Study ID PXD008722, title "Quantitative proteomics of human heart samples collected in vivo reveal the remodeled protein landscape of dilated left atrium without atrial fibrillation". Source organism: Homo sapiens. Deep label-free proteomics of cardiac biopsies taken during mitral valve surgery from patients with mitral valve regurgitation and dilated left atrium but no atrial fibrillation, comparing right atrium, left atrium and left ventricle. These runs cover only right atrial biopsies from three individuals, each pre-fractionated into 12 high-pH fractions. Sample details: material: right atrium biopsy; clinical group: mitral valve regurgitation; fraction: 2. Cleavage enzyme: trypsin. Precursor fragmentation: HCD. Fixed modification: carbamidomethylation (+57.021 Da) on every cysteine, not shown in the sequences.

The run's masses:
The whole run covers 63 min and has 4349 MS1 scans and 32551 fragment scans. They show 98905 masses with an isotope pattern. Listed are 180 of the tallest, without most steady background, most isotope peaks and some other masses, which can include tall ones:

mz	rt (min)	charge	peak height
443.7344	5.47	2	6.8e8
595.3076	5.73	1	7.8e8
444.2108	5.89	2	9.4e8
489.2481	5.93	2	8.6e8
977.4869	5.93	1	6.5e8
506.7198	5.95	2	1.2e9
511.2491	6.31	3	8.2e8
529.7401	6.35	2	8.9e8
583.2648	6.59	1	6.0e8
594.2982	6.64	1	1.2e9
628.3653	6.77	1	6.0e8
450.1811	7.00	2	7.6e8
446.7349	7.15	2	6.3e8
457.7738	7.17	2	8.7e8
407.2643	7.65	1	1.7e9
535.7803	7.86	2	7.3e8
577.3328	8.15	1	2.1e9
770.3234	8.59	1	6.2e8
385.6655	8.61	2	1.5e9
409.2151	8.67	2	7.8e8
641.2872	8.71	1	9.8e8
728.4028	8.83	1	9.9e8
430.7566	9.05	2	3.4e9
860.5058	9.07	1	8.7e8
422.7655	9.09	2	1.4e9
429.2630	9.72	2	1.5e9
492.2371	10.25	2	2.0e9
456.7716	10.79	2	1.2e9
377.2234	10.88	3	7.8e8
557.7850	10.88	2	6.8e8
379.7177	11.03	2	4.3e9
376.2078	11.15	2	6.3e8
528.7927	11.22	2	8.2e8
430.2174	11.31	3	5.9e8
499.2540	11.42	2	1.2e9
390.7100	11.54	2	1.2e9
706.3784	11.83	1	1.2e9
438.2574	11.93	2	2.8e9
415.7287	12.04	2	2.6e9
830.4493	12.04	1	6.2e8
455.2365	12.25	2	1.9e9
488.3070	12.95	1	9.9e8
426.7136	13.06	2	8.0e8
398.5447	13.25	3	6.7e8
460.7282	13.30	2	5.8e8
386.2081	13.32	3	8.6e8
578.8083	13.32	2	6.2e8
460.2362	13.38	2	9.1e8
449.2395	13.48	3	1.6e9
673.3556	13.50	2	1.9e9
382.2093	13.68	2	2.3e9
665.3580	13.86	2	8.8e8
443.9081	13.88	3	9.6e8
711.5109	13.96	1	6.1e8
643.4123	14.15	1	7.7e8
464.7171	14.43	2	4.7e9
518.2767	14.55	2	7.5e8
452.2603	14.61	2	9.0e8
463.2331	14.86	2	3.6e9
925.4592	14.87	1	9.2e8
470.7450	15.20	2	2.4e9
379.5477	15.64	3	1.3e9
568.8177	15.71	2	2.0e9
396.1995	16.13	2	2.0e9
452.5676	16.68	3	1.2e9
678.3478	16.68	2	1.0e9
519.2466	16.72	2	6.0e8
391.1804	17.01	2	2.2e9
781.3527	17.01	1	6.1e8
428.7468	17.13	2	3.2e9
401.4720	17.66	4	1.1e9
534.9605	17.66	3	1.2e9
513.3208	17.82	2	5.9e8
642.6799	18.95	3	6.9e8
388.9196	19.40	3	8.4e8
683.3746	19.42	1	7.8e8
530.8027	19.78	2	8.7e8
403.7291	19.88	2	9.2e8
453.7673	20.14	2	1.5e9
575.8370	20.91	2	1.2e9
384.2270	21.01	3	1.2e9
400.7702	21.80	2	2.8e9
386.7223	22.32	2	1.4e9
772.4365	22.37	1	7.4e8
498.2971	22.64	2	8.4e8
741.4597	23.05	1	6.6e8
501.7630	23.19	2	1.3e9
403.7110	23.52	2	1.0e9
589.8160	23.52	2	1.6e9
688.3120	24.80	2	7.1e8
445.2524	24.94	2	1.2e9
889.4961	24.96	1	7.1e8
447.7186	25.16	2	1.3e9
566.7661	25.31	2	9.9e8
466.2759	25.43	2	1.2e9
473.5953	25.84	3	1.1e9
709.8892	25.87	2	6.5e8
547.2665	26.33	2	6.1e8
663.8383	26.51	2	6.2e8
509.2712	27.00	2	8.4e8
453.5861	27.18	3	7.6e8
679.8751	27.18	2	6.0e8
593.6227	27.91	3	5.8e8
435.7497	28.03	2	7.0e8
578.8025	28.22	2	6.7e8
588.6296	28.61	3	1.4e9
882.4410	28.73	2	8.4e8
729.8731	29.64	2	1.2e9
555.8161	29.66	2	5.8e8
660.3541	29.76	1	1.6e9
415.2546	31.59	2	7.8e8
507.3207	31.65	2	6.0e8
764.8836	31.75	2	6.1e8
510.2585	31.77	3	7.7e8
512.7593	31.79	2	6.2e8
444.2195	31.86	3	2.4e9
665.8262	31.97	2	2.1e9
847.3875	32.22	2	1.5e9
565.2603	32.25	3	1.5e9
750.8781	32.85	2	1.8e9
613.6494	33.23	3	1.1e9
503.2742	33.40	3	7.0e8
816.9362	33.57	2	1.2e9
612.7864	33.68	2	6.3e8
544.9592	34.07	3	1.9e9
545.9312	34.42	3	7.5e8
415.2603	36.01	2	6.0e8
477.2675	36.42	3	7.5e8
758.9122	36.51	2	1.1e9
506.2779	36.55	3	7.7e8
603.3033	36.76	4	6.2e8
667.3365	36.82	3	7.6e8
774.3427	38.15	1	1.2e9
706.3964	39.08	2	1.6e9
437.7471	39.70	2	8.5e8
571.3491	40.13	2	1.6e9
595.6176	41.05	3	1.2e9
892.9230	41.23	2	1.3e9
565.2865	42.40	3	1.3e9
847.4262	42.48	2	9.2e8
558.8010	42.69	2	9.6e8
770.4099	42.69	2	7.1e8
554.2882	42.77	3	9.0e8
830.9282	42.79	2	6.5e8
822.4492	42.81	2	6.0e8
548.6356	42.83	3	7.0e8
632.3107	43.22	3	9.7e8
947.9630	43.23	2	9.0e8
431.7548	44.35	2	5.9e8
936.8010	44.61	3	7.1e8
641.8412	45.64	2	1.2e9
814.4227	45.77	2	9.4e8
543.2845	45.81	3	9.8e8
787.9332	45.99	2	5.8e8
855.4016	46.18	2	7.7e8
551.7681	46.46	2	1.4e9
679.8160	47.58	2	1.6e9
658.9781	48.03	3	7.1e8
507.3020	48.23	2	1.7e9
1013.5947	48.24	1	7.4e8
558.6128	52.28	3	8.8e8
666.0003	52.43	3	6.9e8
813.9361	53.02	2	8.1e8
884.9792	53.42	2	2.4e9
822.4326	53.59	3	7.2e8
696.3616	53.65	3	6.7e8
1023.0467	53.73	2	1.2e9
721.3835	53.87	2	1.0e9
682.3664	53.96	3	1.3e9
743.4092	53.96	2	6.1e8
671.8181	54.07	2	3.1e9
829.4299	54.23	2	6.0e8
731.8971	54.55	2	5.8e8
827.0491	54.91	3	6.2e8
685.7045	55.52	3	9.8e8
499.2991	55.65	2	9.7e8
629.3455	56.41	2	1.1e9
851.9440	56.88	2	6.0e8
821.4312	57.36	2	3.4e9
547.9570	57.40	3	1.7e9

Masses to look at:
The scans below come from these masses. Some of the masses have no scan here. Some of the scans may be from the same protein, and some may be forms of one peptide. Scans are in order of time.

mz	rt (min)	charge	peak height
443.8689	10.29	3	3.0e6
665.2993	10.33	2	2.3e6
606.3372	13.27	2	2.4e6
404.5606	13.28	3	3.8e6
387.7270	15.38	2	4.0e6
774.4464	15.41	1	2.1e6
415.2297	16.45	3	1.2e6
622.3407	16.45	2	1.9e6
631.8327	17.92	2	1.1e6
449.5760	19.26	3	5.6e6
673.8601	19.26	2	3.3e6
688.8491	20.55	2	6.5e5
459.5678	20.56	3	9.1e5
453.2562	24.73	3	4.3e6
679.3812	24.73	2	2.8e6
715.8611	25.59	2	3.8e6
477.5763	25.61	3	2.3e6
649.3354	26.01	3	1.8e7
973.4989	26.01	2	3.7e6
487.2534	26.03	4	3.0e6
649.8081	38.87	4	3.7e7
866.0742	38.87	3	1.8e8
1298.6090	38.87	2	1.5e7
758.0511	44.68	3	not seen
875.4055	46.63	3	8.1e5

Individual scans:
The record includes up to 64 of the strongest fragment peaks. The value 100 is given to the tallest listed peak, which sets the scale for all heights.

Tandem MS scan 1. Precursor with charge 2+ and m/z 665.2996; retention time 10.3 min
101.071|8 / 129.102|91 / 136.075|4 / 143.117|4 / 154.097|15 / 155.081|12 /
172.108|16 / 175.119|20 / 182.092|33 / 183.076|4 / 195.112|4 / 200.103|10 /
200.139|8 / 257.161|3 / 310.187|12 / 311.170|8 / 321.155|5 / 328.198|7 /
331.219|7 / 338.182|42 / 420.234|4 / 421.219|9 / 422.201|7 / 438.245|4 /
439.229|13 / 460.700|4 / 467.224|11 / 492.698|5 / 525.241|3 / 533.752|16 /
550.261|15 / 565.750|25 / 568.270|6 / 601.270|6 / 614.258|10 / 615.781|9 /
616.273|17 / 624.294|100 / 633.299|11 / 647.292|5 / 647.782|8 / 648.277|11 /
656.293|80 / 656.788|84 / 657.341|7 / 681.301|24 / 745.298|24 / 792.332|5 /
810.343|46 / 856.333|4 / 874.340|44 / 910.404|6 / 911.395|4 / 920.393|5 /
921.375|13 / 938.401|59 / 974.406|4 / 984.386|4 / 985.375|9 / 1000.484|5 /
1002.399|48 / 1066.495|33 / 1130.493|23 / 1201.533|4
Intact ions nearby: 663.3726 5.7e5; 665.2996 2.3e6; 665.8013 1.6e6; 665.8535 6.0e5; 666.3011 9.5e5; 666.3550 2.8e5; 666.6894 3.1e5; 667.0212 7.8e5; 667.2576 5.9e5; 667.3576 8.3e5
Explained peaks: 175.119 y1 +R | 338.182 y2 +Y | 467.224 y3 +E | 614.258 y4 +M(+15.99) | 745.298 y5 +M | 874.340 y6 +E | 1002.399 y7 +Q | 1130.493 y8 +K | 565.750 y8++ | 1201.533 y9 +A | 601.270 y9++ | 200.103 b2 +QA | 328.198 b3 +K | 321.155 y2-NH3 | 550.261 y4-CH4SO | 681.301 y5-CH4SO | 810.343 y6-CH4SO | 856.333 y6-H2O | 938.401 y7-CH4SO | 984.386 y7-H2O | 985.375 y7-NH3 | 492.698 y7-H2O++ | 1066.495 y8-CH4SO | 533.752 y8-CH4SO++ | 182.092 b2-H2O | 183.076 b2-NH3 | 310.187 b3-H2O | 311.170 b3-NH3 | 438.245 b4-H2O | 439.229 b4-NH3 | 568.270 b5-NH3 | 974.406 b8-H2O | 101.071 a1 | 172.108 a2 | 633.299 p-CH4SO++ | 656.293 p-H2O++ | 656.788 p-NH3++ | 200.139 internal AK | 257.161 internal KQ | 136.075 immonium Y
Interpretation: QAKQEMM(+15.99)EYR (prob. 0.95)

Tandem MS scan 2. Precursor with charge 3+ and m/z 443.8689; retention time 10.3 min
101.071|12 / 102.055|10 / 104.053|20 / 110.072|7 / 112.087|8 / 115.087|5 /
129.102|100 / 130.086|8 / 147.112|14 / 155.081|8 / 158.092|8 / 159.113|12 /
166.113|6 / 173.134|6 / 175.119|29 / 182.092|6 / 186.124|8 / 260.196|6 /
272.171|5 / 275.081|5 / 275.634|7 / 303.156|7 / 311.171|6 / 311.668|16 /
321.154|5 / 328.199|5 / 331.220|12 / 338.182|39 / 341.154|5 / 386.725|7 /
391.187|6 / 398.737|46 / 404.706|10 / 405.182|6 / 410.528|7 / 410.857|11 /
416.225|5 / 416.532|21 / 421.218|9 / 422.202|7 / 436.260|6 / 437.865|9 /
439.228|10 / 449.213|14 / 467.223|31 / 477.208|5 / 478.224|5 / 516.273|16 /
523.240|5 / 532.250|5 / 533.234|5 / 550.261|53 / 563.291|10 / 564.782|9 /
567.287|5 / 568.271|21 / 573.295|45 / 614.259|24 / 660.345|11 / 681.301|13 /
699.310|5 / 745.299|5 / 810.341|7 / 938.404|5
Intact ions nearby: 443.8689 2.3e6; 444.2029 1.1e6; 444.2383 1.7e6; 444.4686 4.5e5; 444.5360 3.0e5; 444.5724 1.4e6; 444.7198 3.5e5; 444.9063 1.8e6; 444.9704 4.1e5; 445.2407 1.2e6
The same neutral mass as scan 1, in a different charge state and at about the same time. The peaks in common include that scan's b3, y1, y2, y3, y4 and y5.
Explained peaks: 175.119 y1 +R | 338.182 y2 +Y | 467.223 y3 +E | 614.259 y4 +M(+15.99) | 745.299 y5 +M | 328.199 b3 +QAK | 158.092 y1-NH3 | 321.154 y2-NH3 | 449.213 y3-H2O | 550.261 y4-CH4SO | 681.301 y5-CH4SO | 810.341 y6-CH4SO | 938.404 y7-CH4SO | 182.092 b2-H2O | 311.171 b3-NH3 | 439.228 b4-NH3 | 567.287 b5-H2O | 568.271 b5-NH3 | 699.310 b6-NH3 | 101.071 a1 | 437.865 p-H2O+++ | 102.055 immonium E | 104.053 immonium M | 112.087 immonium R-NH3
Interpretation: QAKQEMM(+15.99)EYR (prob. 0.99)

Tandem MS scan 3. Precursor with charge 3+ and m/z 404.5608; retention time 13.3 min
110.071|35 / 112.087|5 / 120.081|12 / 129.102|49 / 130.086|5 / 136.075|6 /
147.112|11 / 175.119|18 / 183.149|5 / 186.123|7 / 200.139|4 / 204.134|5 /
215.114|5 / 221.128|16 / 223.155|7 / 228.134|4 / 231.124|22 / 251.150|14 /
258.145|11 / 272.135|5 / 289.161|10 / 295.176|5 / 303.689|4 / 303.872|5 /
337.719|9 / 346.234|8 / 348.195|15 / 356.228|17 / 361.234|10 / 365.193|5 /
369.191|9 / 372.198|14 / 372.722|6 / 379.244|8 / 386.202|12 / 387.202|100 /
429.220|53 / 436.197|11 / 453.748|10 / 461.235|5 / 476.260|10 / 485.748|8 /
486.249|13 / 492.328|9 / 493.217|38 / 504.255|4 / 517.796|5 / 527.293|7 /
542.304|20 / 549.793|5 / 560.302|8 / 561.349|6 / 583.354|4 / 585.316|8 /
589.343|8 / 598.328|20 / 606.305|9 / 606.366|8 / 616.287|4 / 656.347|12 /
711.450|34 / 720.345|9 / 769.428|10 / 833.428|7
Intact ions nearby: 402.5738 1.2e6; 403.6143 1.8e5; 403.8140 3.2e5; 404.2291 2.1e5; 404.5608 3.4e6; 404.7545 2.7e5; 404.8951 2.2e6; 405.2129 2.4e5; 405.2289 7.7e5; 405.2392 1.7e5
Explained peaks: 175.119 y1 +R | 289.161 y2 +N | 436.197 y3 +M(+15.99) | 493.217 y4 +G | 606.305 y5 +L | 720.345 y6 +N | 833.428 y7 +L | 485.748 y8++ +H | 549.793 y9++ +K | 379.244 b3 +LKH | 492.328 b4 +L | 606.366 b5 +N | 303.689 b5++ | 272.135 y2-NH3 | 372.198 y3-CH4SO | 429.220 y4-CH4SO | 542.304 y5-CH4SO | 656.347 y6-CH4SO | 769.428 y7-CH4SO | 517.796 y9-CH4SO++ | 361.234 b3-H2O | 589.343 b5-NH3 | 295.176 b5-NH3++ | 453.748 b8-NH3++ | 365.193 internal HLN | 110.071 immonium H | 112.087 immonium R-NH3
Interpretation: LKHLNLGM(+15.99)NR (prob. 0.99)

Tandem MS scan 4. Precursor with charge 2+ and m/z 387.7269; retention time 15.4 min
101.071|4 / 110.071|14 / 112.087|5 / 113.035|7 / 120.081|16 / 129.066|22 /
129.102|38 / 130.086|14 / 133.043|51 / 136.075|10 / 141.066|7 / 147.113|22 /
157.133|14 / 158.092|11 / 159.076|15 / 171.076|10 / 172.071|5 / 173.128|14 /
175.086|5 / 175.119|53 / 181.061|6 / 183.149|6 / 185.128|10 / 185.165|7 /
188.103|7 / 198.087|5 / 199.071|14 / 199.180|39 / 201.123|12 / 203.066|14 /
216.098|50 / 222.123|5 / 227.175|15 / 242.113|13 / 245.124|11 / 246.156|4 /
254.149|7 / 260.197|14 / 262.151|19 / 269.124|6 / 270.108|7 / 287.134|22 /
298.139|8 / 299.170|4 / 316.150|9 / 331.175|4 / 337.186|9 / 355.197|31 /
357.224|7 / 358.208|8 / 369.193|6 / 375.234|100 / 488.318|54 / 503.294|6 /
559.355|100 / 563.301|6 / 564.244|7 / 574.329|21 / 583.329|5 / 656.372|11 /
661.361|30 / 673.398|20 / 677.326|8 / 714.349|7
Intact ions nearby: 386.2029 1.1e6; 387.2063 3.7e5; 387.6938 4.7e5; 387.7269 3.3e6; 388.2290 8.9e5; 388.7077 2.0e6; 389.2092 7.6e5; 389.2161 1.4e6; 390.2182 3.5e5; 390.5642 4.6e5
Explained peaks: 175.119 y1 +R | 262.151 y2 +S | 375.234 y3 +L | 488.318 y4 +I | 559.355 y5 +A | 673.398 y6 +N | 216.098 b2 +TN | 287.134 b3 +A | 158.092 y1-NH3 | 245.124 y2-NH3 | 357.224 y3-H2O | 358.208 y3-NH3 | 656.372 y6-NH3 | 198.087 b2-H2O | 199.071 b2-NH3 | 269.124 b3-H2O | 270.108 b3-NH3 | 188.103 a2 | 157.133 internal AI-CO | 173.128 internal LS-CO | 185.128 internal AI | 199.180 internal IL-CO | 201.123 internal LS | 227.175 internal IL | 299.170 internal NAI | 112.087 immonium R-NH3
Interpretation: TNAILSR (prob. 0.99)

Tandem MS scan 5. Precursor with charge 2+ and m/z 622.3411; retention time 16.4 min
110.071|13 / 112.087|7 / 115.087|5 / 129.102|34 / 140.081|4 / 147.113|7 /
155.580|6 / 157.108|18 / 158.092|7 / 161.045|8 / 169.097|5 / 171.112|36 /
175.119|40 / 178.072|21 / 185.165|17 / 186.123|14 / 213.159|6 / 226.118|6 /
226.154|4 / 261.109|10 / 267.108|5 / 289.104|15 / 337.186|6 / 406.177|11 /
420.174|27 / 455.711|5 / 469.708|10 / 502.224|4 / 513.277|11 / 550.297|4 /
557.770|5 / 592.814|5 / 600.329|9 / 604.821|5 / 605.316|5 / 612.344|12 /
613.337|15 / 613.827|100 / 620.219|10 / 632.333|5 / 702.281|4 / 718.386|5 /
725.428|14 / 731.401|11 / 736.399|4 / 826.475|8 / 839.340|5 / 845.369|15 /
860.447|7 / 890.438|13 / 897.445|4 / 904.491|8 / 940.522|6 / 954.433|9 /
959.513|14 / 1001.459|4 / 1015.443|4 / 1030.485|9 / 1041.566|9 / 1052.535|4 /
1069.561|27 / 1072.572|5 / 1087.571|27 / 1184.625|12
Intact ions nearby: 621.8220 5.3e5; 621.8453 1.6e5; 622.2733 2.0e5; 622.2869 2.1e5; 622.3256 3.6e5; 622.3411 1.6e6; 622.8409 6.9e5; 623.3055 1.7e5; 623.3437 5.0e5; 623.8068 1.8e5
Explained peaks: 175.119 y1 +R | 632.333 y5 | 731.401 y6 +V | 860.447 y7 +E | 959.513 y8 +V | 1087.571 y9 +Q | 513.277 b4 | 612.344 b5 +V | 725.428 b6 +L | 826.475 b7 +T | 940.522 b8 +N | 1069.561 b9 +Q(+0.98) | 157.108 y1-H2O | 158.092 y1-NH3 | 502.224 y4-NH3 | 1052.535 b9-NH3 | 1041.566 a9 | 613.337 p-H2O++ | 613.827 p-NH3++ | 185.165 internal VL-CO | 213.159 internal VL | 112.087 immonium R-NH3
Interpretation: RQVEVLTNQ(+0.98)R (prob. 0.99)

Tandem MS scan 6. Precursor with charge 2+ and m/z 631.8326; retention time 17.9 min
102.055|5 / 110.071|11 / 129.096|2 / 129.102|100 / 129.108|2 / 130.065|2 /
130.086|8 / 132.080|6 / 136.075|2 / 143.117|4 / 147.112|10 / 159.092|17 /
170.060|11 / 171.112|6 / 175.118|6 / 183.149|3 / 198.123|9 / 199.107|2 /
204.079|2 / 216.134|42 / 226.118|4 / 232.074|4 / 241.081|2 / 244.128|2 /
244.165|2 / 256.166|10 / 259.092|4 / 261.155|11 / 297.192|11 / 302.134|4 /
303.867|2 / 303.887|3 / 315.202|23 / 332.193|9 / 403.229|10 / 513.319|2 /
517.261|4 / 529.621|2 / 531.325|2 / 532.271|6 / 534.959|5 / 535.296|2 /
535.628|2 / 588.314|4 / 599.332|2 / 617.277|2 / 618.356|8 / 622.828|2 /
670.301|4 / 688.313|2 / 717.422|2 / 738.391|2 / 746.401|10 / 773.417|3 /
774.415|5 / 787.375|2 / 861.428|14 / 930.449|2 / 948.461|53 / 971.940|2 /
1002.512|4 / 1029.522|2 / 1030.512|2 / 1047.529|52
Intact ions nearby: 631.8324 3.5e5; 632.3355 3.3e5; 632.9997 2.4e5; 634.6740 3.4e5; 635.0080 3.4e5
Explained peaks: 147.112 y1 +K | 261.155 y2 +N | 332.193 y3 +A | 403.229 y4 +A | 532.271 y5 +Q(+0.98) | 746.401 y7 +LT | 861.428 y8 +D | 948.461 y9 +S | 1047.529 y10 +V | 588.314 y11++ +K | 216.134 b2 +SK | 315.202 b3 +V | 517.261 b5 +SD | 1002.512 b10 | 129.102 y1-H2O | 130.086 y1-NH3 | 244.128 y2-NH3 | 930.449 y9-H2O | 1029.522 y10-H2O | 1030.512 y10-NH3 | 198.123 b2-H2O | 199.107 b2-NH3 | 297.192 b3-H2O | 622.828 p-H2O++ | 302.134 internal VSD
Interpretation: SKVSDLTQ(+0.98)AANK (prob. 0.99)

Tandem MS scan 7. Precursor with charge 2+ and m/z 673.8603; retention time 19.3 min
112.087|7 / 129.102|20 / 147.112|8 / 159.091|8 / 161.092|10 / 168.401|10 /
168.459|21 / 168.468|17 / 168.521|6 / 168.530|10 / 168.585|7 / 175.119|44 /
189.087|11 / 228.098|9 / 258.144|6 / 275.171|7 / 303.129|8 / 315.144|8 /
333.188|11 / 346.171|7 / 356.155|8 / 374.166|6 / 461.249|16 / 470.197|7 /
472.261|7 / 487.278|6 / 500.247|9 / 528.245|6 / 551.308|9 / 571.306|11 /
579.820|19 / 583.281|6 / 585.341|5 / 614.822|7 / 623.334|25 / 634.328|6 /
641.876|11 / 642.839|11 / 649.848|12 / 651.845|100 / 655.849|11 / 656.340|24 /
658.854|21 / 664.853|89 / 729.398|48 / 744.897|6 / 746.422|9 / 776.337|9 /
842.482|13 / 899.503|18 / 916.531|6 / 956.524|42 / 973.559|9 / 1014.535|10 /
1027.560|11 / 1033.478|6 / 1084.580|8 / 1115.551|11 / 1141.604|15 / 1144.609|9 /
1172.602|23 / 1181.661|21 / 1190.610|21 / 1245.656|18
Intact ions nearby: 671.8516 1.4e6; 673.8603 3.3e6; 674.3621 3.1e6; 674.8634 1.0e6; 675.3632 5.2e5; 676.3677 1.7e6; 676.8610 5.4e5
Explained peaks: 175.119 y1 +R | 333.188 y3 +AS | 746.422 y7 | 916.531 y9 +GL | 973.559 y10 +G | 487.278 y10++ | 551.308 y12++ +GA | 579.820 y13++ +G | 1245.656 y14 +S | 623.334 y14++ | 189.087 b2 +TS | 303.129 b4 +GG | 374.166 b5 +A | 1014.535 b12 | 1172.602 b14 +AS | 472.261 y4-NH3 | 585.341 y5-NH3 | 729.398 y7-NH3 | 842.482 y8-NH3 | 899.503 y9-NH3 | 956.524 y10-NH3 | 1027.560 y11-NH3 | 1084.580 y12-NH3 | 1141.604 y13-NH3 | 571.306 y13-NH3++ | 614.822 y14-NH3++ | 228.098 b3-H2O | 356.155 b5-H2O | 470.197 b7-H2O | 583.281 b8-H2O | 161.092 a2 | 346.171 a5 | 1144.609 a14 | 664.853 p-H2O++ | 258.144 internal LGS | 112.087 immonium R-NH3
Interpretation: TSGGAGGLGSLRASR (prob. 0.99)

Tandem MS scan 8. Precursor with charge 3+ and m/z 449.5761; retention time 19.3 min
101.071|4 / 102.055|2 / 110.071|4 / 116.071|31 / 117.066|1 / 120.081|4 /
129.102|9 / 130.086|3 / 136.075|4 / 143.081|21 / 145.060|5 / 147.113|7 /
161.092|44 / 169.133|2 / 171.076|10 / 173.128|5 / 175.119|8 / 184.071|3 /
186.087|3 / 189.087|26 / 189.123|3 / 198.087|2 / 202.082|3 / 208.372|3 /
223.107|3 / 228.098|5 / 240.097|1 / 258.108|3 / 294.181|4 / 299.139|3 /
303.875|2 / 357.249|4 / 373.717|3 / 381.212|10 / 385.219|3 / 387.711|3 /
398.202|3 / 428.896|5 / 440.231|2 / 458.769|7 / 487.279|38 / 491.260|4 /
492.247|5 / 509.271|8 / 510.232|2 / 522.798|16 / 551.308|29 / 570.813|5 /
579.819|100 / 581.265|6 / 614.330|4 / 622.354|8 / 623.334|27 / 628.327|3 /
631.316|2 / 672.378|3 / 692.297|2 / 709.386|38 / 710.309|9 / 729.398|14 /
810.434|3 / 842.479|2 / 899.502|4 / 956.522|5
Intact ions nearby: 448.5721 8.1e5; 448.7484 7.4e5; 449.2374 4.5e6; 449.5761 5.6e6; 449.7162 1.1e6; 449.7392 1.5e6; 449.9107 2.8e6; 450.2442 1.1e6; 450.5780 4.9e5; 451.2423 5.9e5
Same neutral mass as scan 7, at another charge and at about the same time. Recurring here: that scan's b2, y1, y10++, y12++, y13++ and y14++.
Explained peaks: 175.119 y1 +R | 373.717 y7++ | 458.769 y9++ +GL | 487.279 y10++ +G | 522.798 y11++ +A | 551.308 y12++ +G | 579.819 y13++ +G | 623.334 y14++ +S | 189.087 b2 +TS | 672.378 y6-NH3 | 729.398 y7-NH3 | 842.479 y8-NH3 | 899.502 y9-NH3 | 956.522 y10-NH3 | 570.813 y13-H2O++ | 614.330 y14-H2O++ | 171.076 b2-H2O | 228.098 b3-H2O | 161.092 a2 | 117.066 internal SG-CO | 145.060 internal SG | 184.071 internal SGG-H2O | 186.087 internal GGA | 202.082 internal SGG
Interpretation: TSGGAGGLGSLRASR (prob. 0.99)
Apparently also in the isolation window: STSIQSFK, 2+, precursor 449.24. Ions: 147.113 y1 | 294.181 y2 | 381.212 y3 | 509.271 y4 | 622.354 y5 | 709.386 y6 | 810.434 y7

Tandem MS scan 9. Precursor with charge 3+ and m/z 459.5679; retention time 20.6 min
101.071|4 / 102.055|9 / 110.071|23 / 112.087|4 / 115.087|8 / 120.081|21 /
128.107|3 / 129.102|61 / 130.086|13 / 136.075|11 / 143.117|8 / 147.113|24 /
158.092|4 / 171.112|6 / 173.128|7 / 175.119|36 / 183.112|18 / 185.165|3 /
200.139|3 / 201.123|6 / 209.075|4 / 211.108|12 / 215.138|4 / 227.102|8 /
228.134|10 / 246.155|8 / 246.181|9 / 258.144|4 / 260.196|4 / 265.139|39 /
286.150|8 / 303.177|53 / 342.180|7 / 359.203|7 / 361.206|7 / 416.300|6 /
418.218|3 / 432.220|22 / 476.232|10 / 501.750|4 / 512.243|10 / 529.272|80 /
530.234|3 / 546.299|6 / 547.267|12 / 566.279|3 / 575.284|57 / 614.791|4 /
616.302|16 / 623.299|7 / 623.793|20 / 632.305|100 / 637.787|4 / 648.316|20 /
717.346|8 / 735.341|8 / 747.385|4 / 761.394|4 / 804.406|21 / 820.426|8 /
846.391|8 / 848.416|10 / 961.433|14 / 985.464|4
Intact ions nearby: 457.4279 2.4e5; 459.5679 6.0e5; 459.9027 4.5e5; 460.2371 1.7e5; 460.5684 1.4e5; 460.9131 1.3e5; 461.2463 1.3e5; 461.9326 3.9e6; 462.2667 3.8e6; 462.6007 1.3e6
Explained peaks: 175.119 y1 +R | 303.177 y2 +Q | 432.220 y3 +E | 529.272 y4 +P | 265.139 y4++ | 616.302 y5 +S | 717.346 y6 +T | 846.391 y7 +E | 501.750 y8++ +R | 575.284 y9++ +F | 632.305 y10++ +N | 228.134 b2 +LN | 761.394 b6 | 848.416 b7 +S | 158.092 y1-NH3 | 286.150 y2-NH3 | 512.243 y4-NH3 | 985.464 y8-NH3 | 566.279 y9-H2O++ | 623.299 y10-H2O++ | 623.793 y10-NH3++ | 211.108 b2-NH3 | 200.139 a2 | 820.426 a7 | 227.102 internal PE | 418.218 internal NFR | 101.071 immonium Q | 102.055 immonium E | 112.087 immonium R-NH3 | 120.081 immonium F
Interpretation: LNFRETSPEQR (prob. 0.99)

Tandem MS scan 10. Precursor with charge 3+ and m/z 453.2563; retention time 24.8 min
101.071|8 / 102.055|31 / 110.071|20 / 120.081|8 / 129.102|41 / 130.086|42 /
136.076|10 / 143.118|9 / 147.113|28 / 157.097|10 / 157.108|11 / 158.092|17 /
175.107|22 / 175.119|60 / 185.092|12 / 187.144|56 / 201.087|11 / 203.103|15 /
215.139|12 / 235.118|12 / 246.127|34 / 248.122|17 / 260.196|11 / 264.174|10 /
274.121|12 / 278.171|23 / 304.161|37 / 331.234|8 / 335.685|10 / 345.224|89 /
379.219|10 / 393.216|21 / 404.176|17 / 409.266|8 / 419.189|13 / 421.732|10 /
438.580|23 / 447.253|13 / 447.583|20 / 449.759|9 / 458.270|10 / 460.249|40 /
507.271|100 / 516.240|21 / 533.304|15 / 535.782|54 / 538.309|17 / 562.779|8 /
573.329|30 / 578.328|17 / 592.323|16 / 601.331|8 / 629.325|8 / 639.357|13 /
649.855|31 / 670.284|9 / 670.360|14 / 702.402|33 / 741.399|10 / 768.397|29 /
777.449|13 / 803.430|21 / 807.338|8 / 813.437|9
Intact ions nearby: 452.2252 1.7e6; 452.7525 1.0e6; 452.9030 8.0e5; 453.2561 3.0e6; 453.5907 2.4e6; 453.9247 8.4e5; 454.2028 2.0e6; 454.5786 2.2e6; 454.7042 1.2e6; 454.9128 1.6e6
Explained peaks: 175.119 y1 +R | 345.224 y3 +GL | 460.249 y4 +D | 573.329 y5 +L | 803.430 y7 +TE | 601.331 y10++ +RLE | 157.108 b2++ +RR | 278.171 b4++ +LE | 393.216 b6++ +TE | 449.759 b7++ +L | 507.271 b8++ +D | 535.782 b9++ +G | 592.323 b10++ +L | 158.092 y1-NH3 | 409.266 b3-NH3 | 538.309 b4-NH3 | 639.357 b5-NH3 | 768.397 b6-NH3 | 447.253 p-H2O+++ | 447.583 p-NH3+++ | 102.055 immonium E
Interpretation: RRLETELDGLR (prob. 0.99)

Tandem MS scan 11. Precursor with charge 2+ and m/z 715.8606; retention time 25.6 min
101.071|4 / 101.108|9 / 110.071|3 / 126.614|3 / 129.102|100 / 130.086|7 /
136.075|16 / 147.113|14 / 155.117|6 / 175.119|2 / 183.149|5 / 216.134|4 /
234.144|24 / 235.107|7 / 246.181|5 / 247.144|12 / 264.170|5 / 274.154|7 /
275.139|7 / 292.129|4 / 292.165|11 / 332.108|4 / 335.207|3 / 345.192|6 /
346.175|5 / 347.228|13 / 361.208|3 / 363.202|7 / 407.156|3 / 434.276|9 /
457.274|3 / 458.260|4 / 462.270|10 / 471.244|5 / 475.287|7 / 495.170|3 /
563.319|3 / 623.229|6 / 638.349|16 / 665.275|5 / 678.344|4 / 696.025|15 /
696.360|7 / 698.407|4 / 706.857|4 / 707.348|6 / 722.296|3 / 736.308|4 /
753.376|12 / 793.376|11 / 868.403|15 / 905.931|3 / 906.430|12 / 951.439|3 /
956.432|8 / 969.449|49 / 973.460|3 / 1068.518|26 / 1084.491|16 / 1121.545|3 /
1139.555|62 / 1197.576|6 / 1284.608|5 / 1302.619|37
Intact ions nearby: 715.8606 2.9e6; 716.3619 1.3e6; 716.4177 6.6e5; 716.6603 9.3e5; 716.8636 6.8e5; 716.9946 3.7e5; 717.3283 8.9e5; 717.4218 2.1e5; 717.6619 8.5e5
Explained peaks: 147.113 y1 +K | 234.144 y2 +S | 347.228 y3 +L | 475.287 y4 +Q | 638.349 y5 +Y | 753.376 y6 +D | 868.403 y7 +D | 969.449 y8 +T | 1068.518 y9 +V | 1139.555 y10 +A | 1302.619 y11 +Y | 292.165 b2 +KY | 363.202 b3 +A | 462.270 b4 +V | 563.319 b5 +T | 678.344 b6 +D | 793.376 b7 +D | 956.432 b8 +Y | 1084.491 b9 +Q | 1197.576 b10 +L | 1284.608 b11 +S | 129.102 y1-H2O | 130.086 y1-NH3 | 216.134 y2-H2O | 457.274 y4-H2O | 458.260 y4-NH3 | 951.439 y8-H2O | 1121.545 y10-H2O | 274.154 b2-H2O | 275.139 b2-NH3 | 345.192 b3-H2O | 346.175 b3-NH3 | 101.108 a1 | 264.170 a2 | 335.207 a3 | 434.276 a4 | 706.857 p-H2O++ | 707.348 p-NH3++ | 235.107 internal YA | 292.129 internal YQ | 332.108 internal TDD | 407.156 internal DYQ | 495.170 internal TDDY | 101.071 immonium Q | 136.075 immonium Y
Interpretation: KYAVTDDYQLSK (prob. 0.99)

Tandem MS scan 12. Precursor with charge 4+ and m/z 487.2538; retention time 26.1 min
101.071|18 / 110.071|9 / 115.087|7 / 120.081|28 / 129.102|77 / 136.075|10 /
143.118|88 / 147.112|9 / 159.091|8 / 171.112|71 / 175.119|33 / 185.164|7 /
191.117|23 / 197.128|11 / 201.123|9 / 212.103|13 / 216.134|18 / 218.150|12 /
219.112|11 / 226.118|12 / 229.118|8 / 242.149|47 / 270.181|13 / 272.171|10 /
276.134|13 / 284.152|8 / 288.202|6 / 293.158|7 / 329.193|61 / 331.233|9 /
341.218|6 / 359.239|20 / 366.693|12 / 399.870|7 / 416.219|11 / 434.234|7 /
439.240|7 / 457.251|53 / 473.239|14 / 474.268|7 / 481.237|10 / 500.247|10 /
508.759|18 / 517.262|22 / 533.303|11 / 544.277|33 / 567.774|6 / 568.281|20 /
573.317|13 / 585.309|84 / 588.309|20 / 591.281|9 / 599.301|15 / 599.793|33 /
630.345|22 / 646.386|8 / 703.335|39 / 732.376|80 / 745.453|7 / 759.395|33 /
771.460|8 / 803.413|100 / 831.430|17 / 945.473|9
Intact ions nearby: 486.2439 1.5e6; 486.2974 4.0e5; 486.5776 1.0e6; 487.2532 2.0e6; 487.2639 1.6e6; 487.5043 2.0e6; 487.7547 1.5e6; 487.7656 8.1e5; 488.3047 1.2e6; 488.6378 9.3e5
Explained peaks: 175.119 y1 +R | 288.202 y2 +L | 359.239 y3 +A | 474.268 y4 +D | 588.309 y5 +N | 703.335 y6 +N(+0.98) | 831.430 y7 +K | 416.219 y7++ | 945.473 y8 +N | 473.239 y8++ | 508.759 y9++ +A | 544.277 y10++ +A | 216.134 b2 +SK | 517.262 b5 +VSD | 630.345 b6 +L | 500.247 y9-NH3++ | 599.301 y11-H2O++ | 599.793 y11-NH3++ | 101.071 immonium Q
Interpretation: SKVSDLTQAANKN(+0.98)NDALR (prob. 0.95)

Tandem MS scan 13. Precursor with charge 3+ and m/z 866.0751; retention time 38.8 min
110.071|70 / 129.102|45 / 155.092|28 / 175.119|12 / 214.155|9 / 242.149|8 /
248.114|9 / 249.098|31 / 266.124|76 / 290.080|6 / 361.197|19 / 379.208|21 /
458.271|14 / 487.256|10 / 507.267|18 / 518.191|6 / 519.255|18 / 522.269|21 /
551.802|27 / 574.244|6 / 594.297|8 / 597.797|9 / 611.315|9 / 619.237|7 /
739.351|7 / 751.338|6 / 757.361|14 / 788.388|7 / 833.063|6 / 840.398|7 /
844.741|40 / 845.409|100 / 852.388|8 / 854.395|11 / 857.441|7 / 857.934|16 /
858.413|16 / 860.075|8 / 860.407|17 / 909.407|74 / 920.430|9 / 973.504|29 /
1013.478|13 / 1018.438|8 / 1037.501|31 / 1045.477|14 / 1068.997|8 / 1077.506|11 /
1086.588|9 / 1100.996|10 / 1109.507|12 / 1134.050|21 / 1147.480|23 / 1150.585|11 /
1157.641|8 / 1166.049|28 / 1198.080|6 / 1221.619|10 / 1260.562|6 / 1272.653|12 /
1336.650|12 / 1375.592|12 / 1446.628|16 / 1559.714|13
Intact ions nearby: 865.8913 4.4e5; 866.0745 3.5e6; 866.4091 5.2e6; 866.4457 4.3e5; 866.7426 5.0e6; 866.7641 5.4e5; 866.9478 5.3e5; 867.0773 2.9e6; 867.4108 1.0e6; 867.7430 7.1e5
Explained peaks: 175.119 y1 +R | 522.269 y4 +SLM(+15.99) | 751.338 y6 +ND | 852.388 y7 +T | 909.407 y8 +G | 1037.501 y9 +K | 519.255 y9++ | 1150.585 y10 +L | 1221.619 y11 +A | 611.315 y11++ | 1336.650 y12 +D | 920.430 y16++ | 1045.477 y18++ +SY | 1109.507 y19++ +Q | 1166.049 y20++ +I | 266.124 b2 +HQ | 379.208 b3 +I | 507.267 b4 +Q | 594.297 b5 +S | 757.361 b6 +Y | 858.413 b7 +T | 1018.438 b8 +C | 1147.480 b9 +E | 574.244 b9++ | 1260.562 b10 +I | 1375.592 b11 +D | 1446.628 b12 +A | 1559.714 b13 +L | 458.271 y4-CH4SO | 788.388 y7-CH4SO | 845.409 y8-CH4SO | 973.504 y9-CH4SO | 487.256 y9-CH4SO++ | 1086.588 y10-CH4SO | 1272.653 y12-CH4SO | 1013.478 y18-CH4SO++ | 1077.506 y19-CH4SO++ | 1100.996 y19-NH3++ | 1134.050 y20-CH4SO++ | 248.114 b2-H2O | 249.098 b2-NH3 | 361.197 b3-H2O | 739.351 b6-H2O | 840.398 b7-H2O | 844.741 p-CH4SO+++ | 860.075 p-H2O+++ | 860.407 p-NH3+++ | 214.155 internal QI-CO | 242.149 internal QI | 290.080 internal CE | 518.191 internal CEID | 110.071 immonium H
Interpretation: HQIQSYTCEIDALKGTNDSLM(+15.99)R (prob. 0.99)

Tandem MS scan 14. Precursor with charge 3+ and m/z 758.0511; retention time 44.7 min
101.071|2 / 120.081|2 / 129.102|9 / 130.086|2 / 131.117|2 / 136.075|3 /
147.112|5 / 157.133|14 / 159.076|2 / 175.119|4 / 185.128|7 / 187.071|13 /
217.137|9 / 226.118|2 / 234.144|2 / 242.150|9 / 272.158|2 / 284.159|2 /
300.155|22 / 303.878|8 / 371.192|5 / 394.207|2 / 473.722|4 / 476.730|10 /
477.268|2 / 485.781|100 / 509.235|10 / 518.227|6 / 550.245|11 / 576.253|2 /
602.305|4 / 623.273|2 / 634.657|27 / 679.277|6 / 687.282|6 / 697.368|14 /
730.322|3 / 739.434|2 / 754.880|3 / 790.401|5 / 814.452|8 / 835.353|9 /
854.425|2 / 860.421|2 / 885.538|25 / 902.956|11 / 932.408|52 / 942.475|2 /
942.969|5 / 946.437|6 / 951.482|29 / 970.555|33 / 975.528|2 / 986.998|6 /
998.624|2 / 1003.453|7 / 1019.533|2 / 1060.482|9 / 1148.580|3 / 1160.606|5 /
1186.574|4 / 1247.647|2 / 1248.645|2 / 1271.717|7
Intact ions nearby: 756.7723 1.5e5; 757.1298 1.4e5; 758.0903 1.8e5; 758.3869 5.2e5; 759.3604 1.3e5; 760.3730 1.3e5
Explained peaks: 175.119 y1 +R | 970.555 y8 | 485.781 y8++ | 697.368 y13++ | 754.880 y14++ +N(+0.98) | 790.401 y15++ +A | 854.425 y16++ +Q | 902.956 y17++ +P | 951.482 y18++ +P | 986.998 y19++ +A | 187.071 b2 +DA | 300.155 b3 +L | 371.192 b4 +A | 477.268 y8-NH3++ | 942.475 y18-H2O++ | 942.969 y18-NH3++ | 159.076 a2 | 272.158 a3 | 157.133 internal AL-CO | 185.128 internal AL | 226.118 internal PQ | 394.207 internal APPQ | 509.235 internal PPQAN(+0.98) | 101.071 immonium Q | 120.081 immonium F
Interpretation: DALAPPQAN(+0.98)GGPPDPGFLRPQR (prob. 0.90)

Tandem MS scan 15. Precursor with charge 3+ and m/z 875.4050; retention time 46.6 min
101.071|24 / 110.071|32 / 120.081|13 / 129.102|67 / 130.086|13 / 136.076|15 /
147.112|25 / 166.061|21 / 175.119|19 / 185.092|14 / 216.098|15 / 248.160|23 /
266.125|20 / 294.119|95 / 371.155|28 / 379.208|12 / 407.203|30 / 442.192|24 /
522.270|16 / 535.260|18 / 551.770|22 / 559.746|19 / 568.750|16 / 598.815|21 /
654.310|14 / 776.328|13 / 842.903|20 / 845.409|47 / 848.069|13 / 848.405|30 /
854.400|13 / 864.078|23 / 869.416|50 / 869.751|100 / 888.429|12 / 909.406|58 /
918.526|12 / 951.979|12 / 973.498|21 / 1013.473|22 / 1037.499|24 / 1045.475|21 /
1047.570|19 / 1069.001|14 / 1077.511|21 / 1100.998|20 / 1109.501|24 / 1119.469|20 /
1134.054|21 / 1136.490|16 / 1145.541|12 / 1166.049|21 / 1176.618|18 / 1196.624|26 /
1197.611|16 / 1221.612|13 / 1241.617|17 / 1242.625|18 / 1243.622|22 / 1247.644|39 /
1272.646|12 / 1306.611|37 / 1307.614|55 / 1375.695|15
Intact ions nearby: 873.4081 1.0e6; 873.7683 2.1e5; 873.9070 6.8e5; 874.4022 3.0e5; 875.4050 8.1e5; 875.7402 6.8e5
Explained peaks: 175.119 y1 +R | 522.270 y4 +SLM(+15.99) | 909.406 y8 | 1037.499 y9 +K | 1221.612 y11 +AL | 1045.475 y18++ | 1109.501 y19++ +Q | 1166.049 y20++ +I | 166.061 b1 +(+27.99)-H | 294.119 b2 +Q | 407.203 b3 +I | 535.260 b4 +Q | 845.409 y8-CH4SO | 973.498 y9-CH4SO | 1272.646 y12-CH4SO | 1013.473 y18-CH4SO++ | 1077.511 y19-CH4SO++ | 1100.998 y19-NH3++ | 1134.054 y20-CH4SO++ | 266.125 a2 | 379.208 a3 | 101.071 immonium Q | 110.071 immonium H | 136.076 immonium Y
Interpretation: (+27.99)-HQIQSYTCEIDALKGTNDSLM(+15.99)R (prob. 0.40); or none of these (prob. 0.60)

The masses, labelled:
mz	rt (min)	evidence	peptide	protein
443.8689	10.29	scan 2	QAKQEMM(+15.99)EYR	DES
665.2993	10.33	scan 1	QAKQEMM(+15.99)EYR	DES
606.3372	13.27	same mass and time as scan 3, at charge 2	LKHLNLGM(+15.99)NR	RSU1
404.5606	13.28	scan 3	LKHLNLGM(+15.99)NR	RSU1
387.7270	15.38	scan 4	TNAILSR	GOLGA4
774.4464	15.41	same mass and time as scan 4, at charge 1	TNAILSR	GOLGA4
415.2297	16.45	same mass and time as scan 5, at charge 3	RQVEVLTNQ(+0.98)R	DES
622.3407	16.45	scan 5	RQVEVLTNQ(+0.98)R	DES
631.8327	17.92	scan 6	SKVSDLTQ(+0.98)AANK	DES
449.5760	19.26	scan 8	TSGGAGGLGSLRASR	DES
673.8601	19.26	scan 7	TSGGAGGLGSLRASR	DES
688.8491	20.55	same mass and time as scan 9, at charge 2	LNFRETSPEQR	DES
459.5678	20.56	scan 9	LNFRETSPEQR	DES
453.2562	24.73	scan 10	RRLETELDGLR	HAAO
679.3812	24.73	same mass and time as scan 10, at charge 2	RRLETELDGLR	HAAO
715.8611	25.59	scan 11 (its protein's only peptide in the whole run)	KYAVTDDYQLSK	MAPKAPK3 (rests on one peptide)
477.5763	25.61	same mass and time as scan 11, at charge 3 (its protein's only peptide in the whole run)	KYAVTDDYQLSK	MAPKAPK3 (rests on one peptide)
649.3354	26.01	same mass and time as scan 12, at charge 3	SKVSDLTQAANKN(+0.98)NDALR	DES
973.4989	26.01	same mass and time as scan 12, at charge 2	SKVSDLTQAANKN(+0.98)NDALR	DES
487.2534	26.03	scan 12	SKVSDLTQAANKN(+0.98)NDALR	DES
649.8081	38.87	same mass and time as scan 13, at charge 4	HQIQSYTCEIDALKGTNDSLM(+15.99)R	DES
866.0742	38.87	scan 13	HQIQSYTCEIDALKGTNDSLM(+15.99)R	DES
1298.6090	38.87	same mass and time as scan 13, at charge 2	HQIQSYTCEIDALKGTNDSLM(+15.99)R	DES
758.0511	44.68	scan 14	DALAPPQAN(+0.98)GGPPDPGFLRPQR	SBF1
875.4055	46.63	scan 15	(+27.99)-HQIQSYTCEIDALKGTNDSLM(+15.99)R (only a guess)	DES, if the peptide is right

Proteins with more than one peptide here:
- Scans 1, 2, 5, 6, 7, 8, 9, 12 and 13: 7 peptides of Desmin (DES, P17661). These scans cover residues 59-73, 164-173, 298-347 and 426-436 of its 470 residues. Scan 15 may belong here too.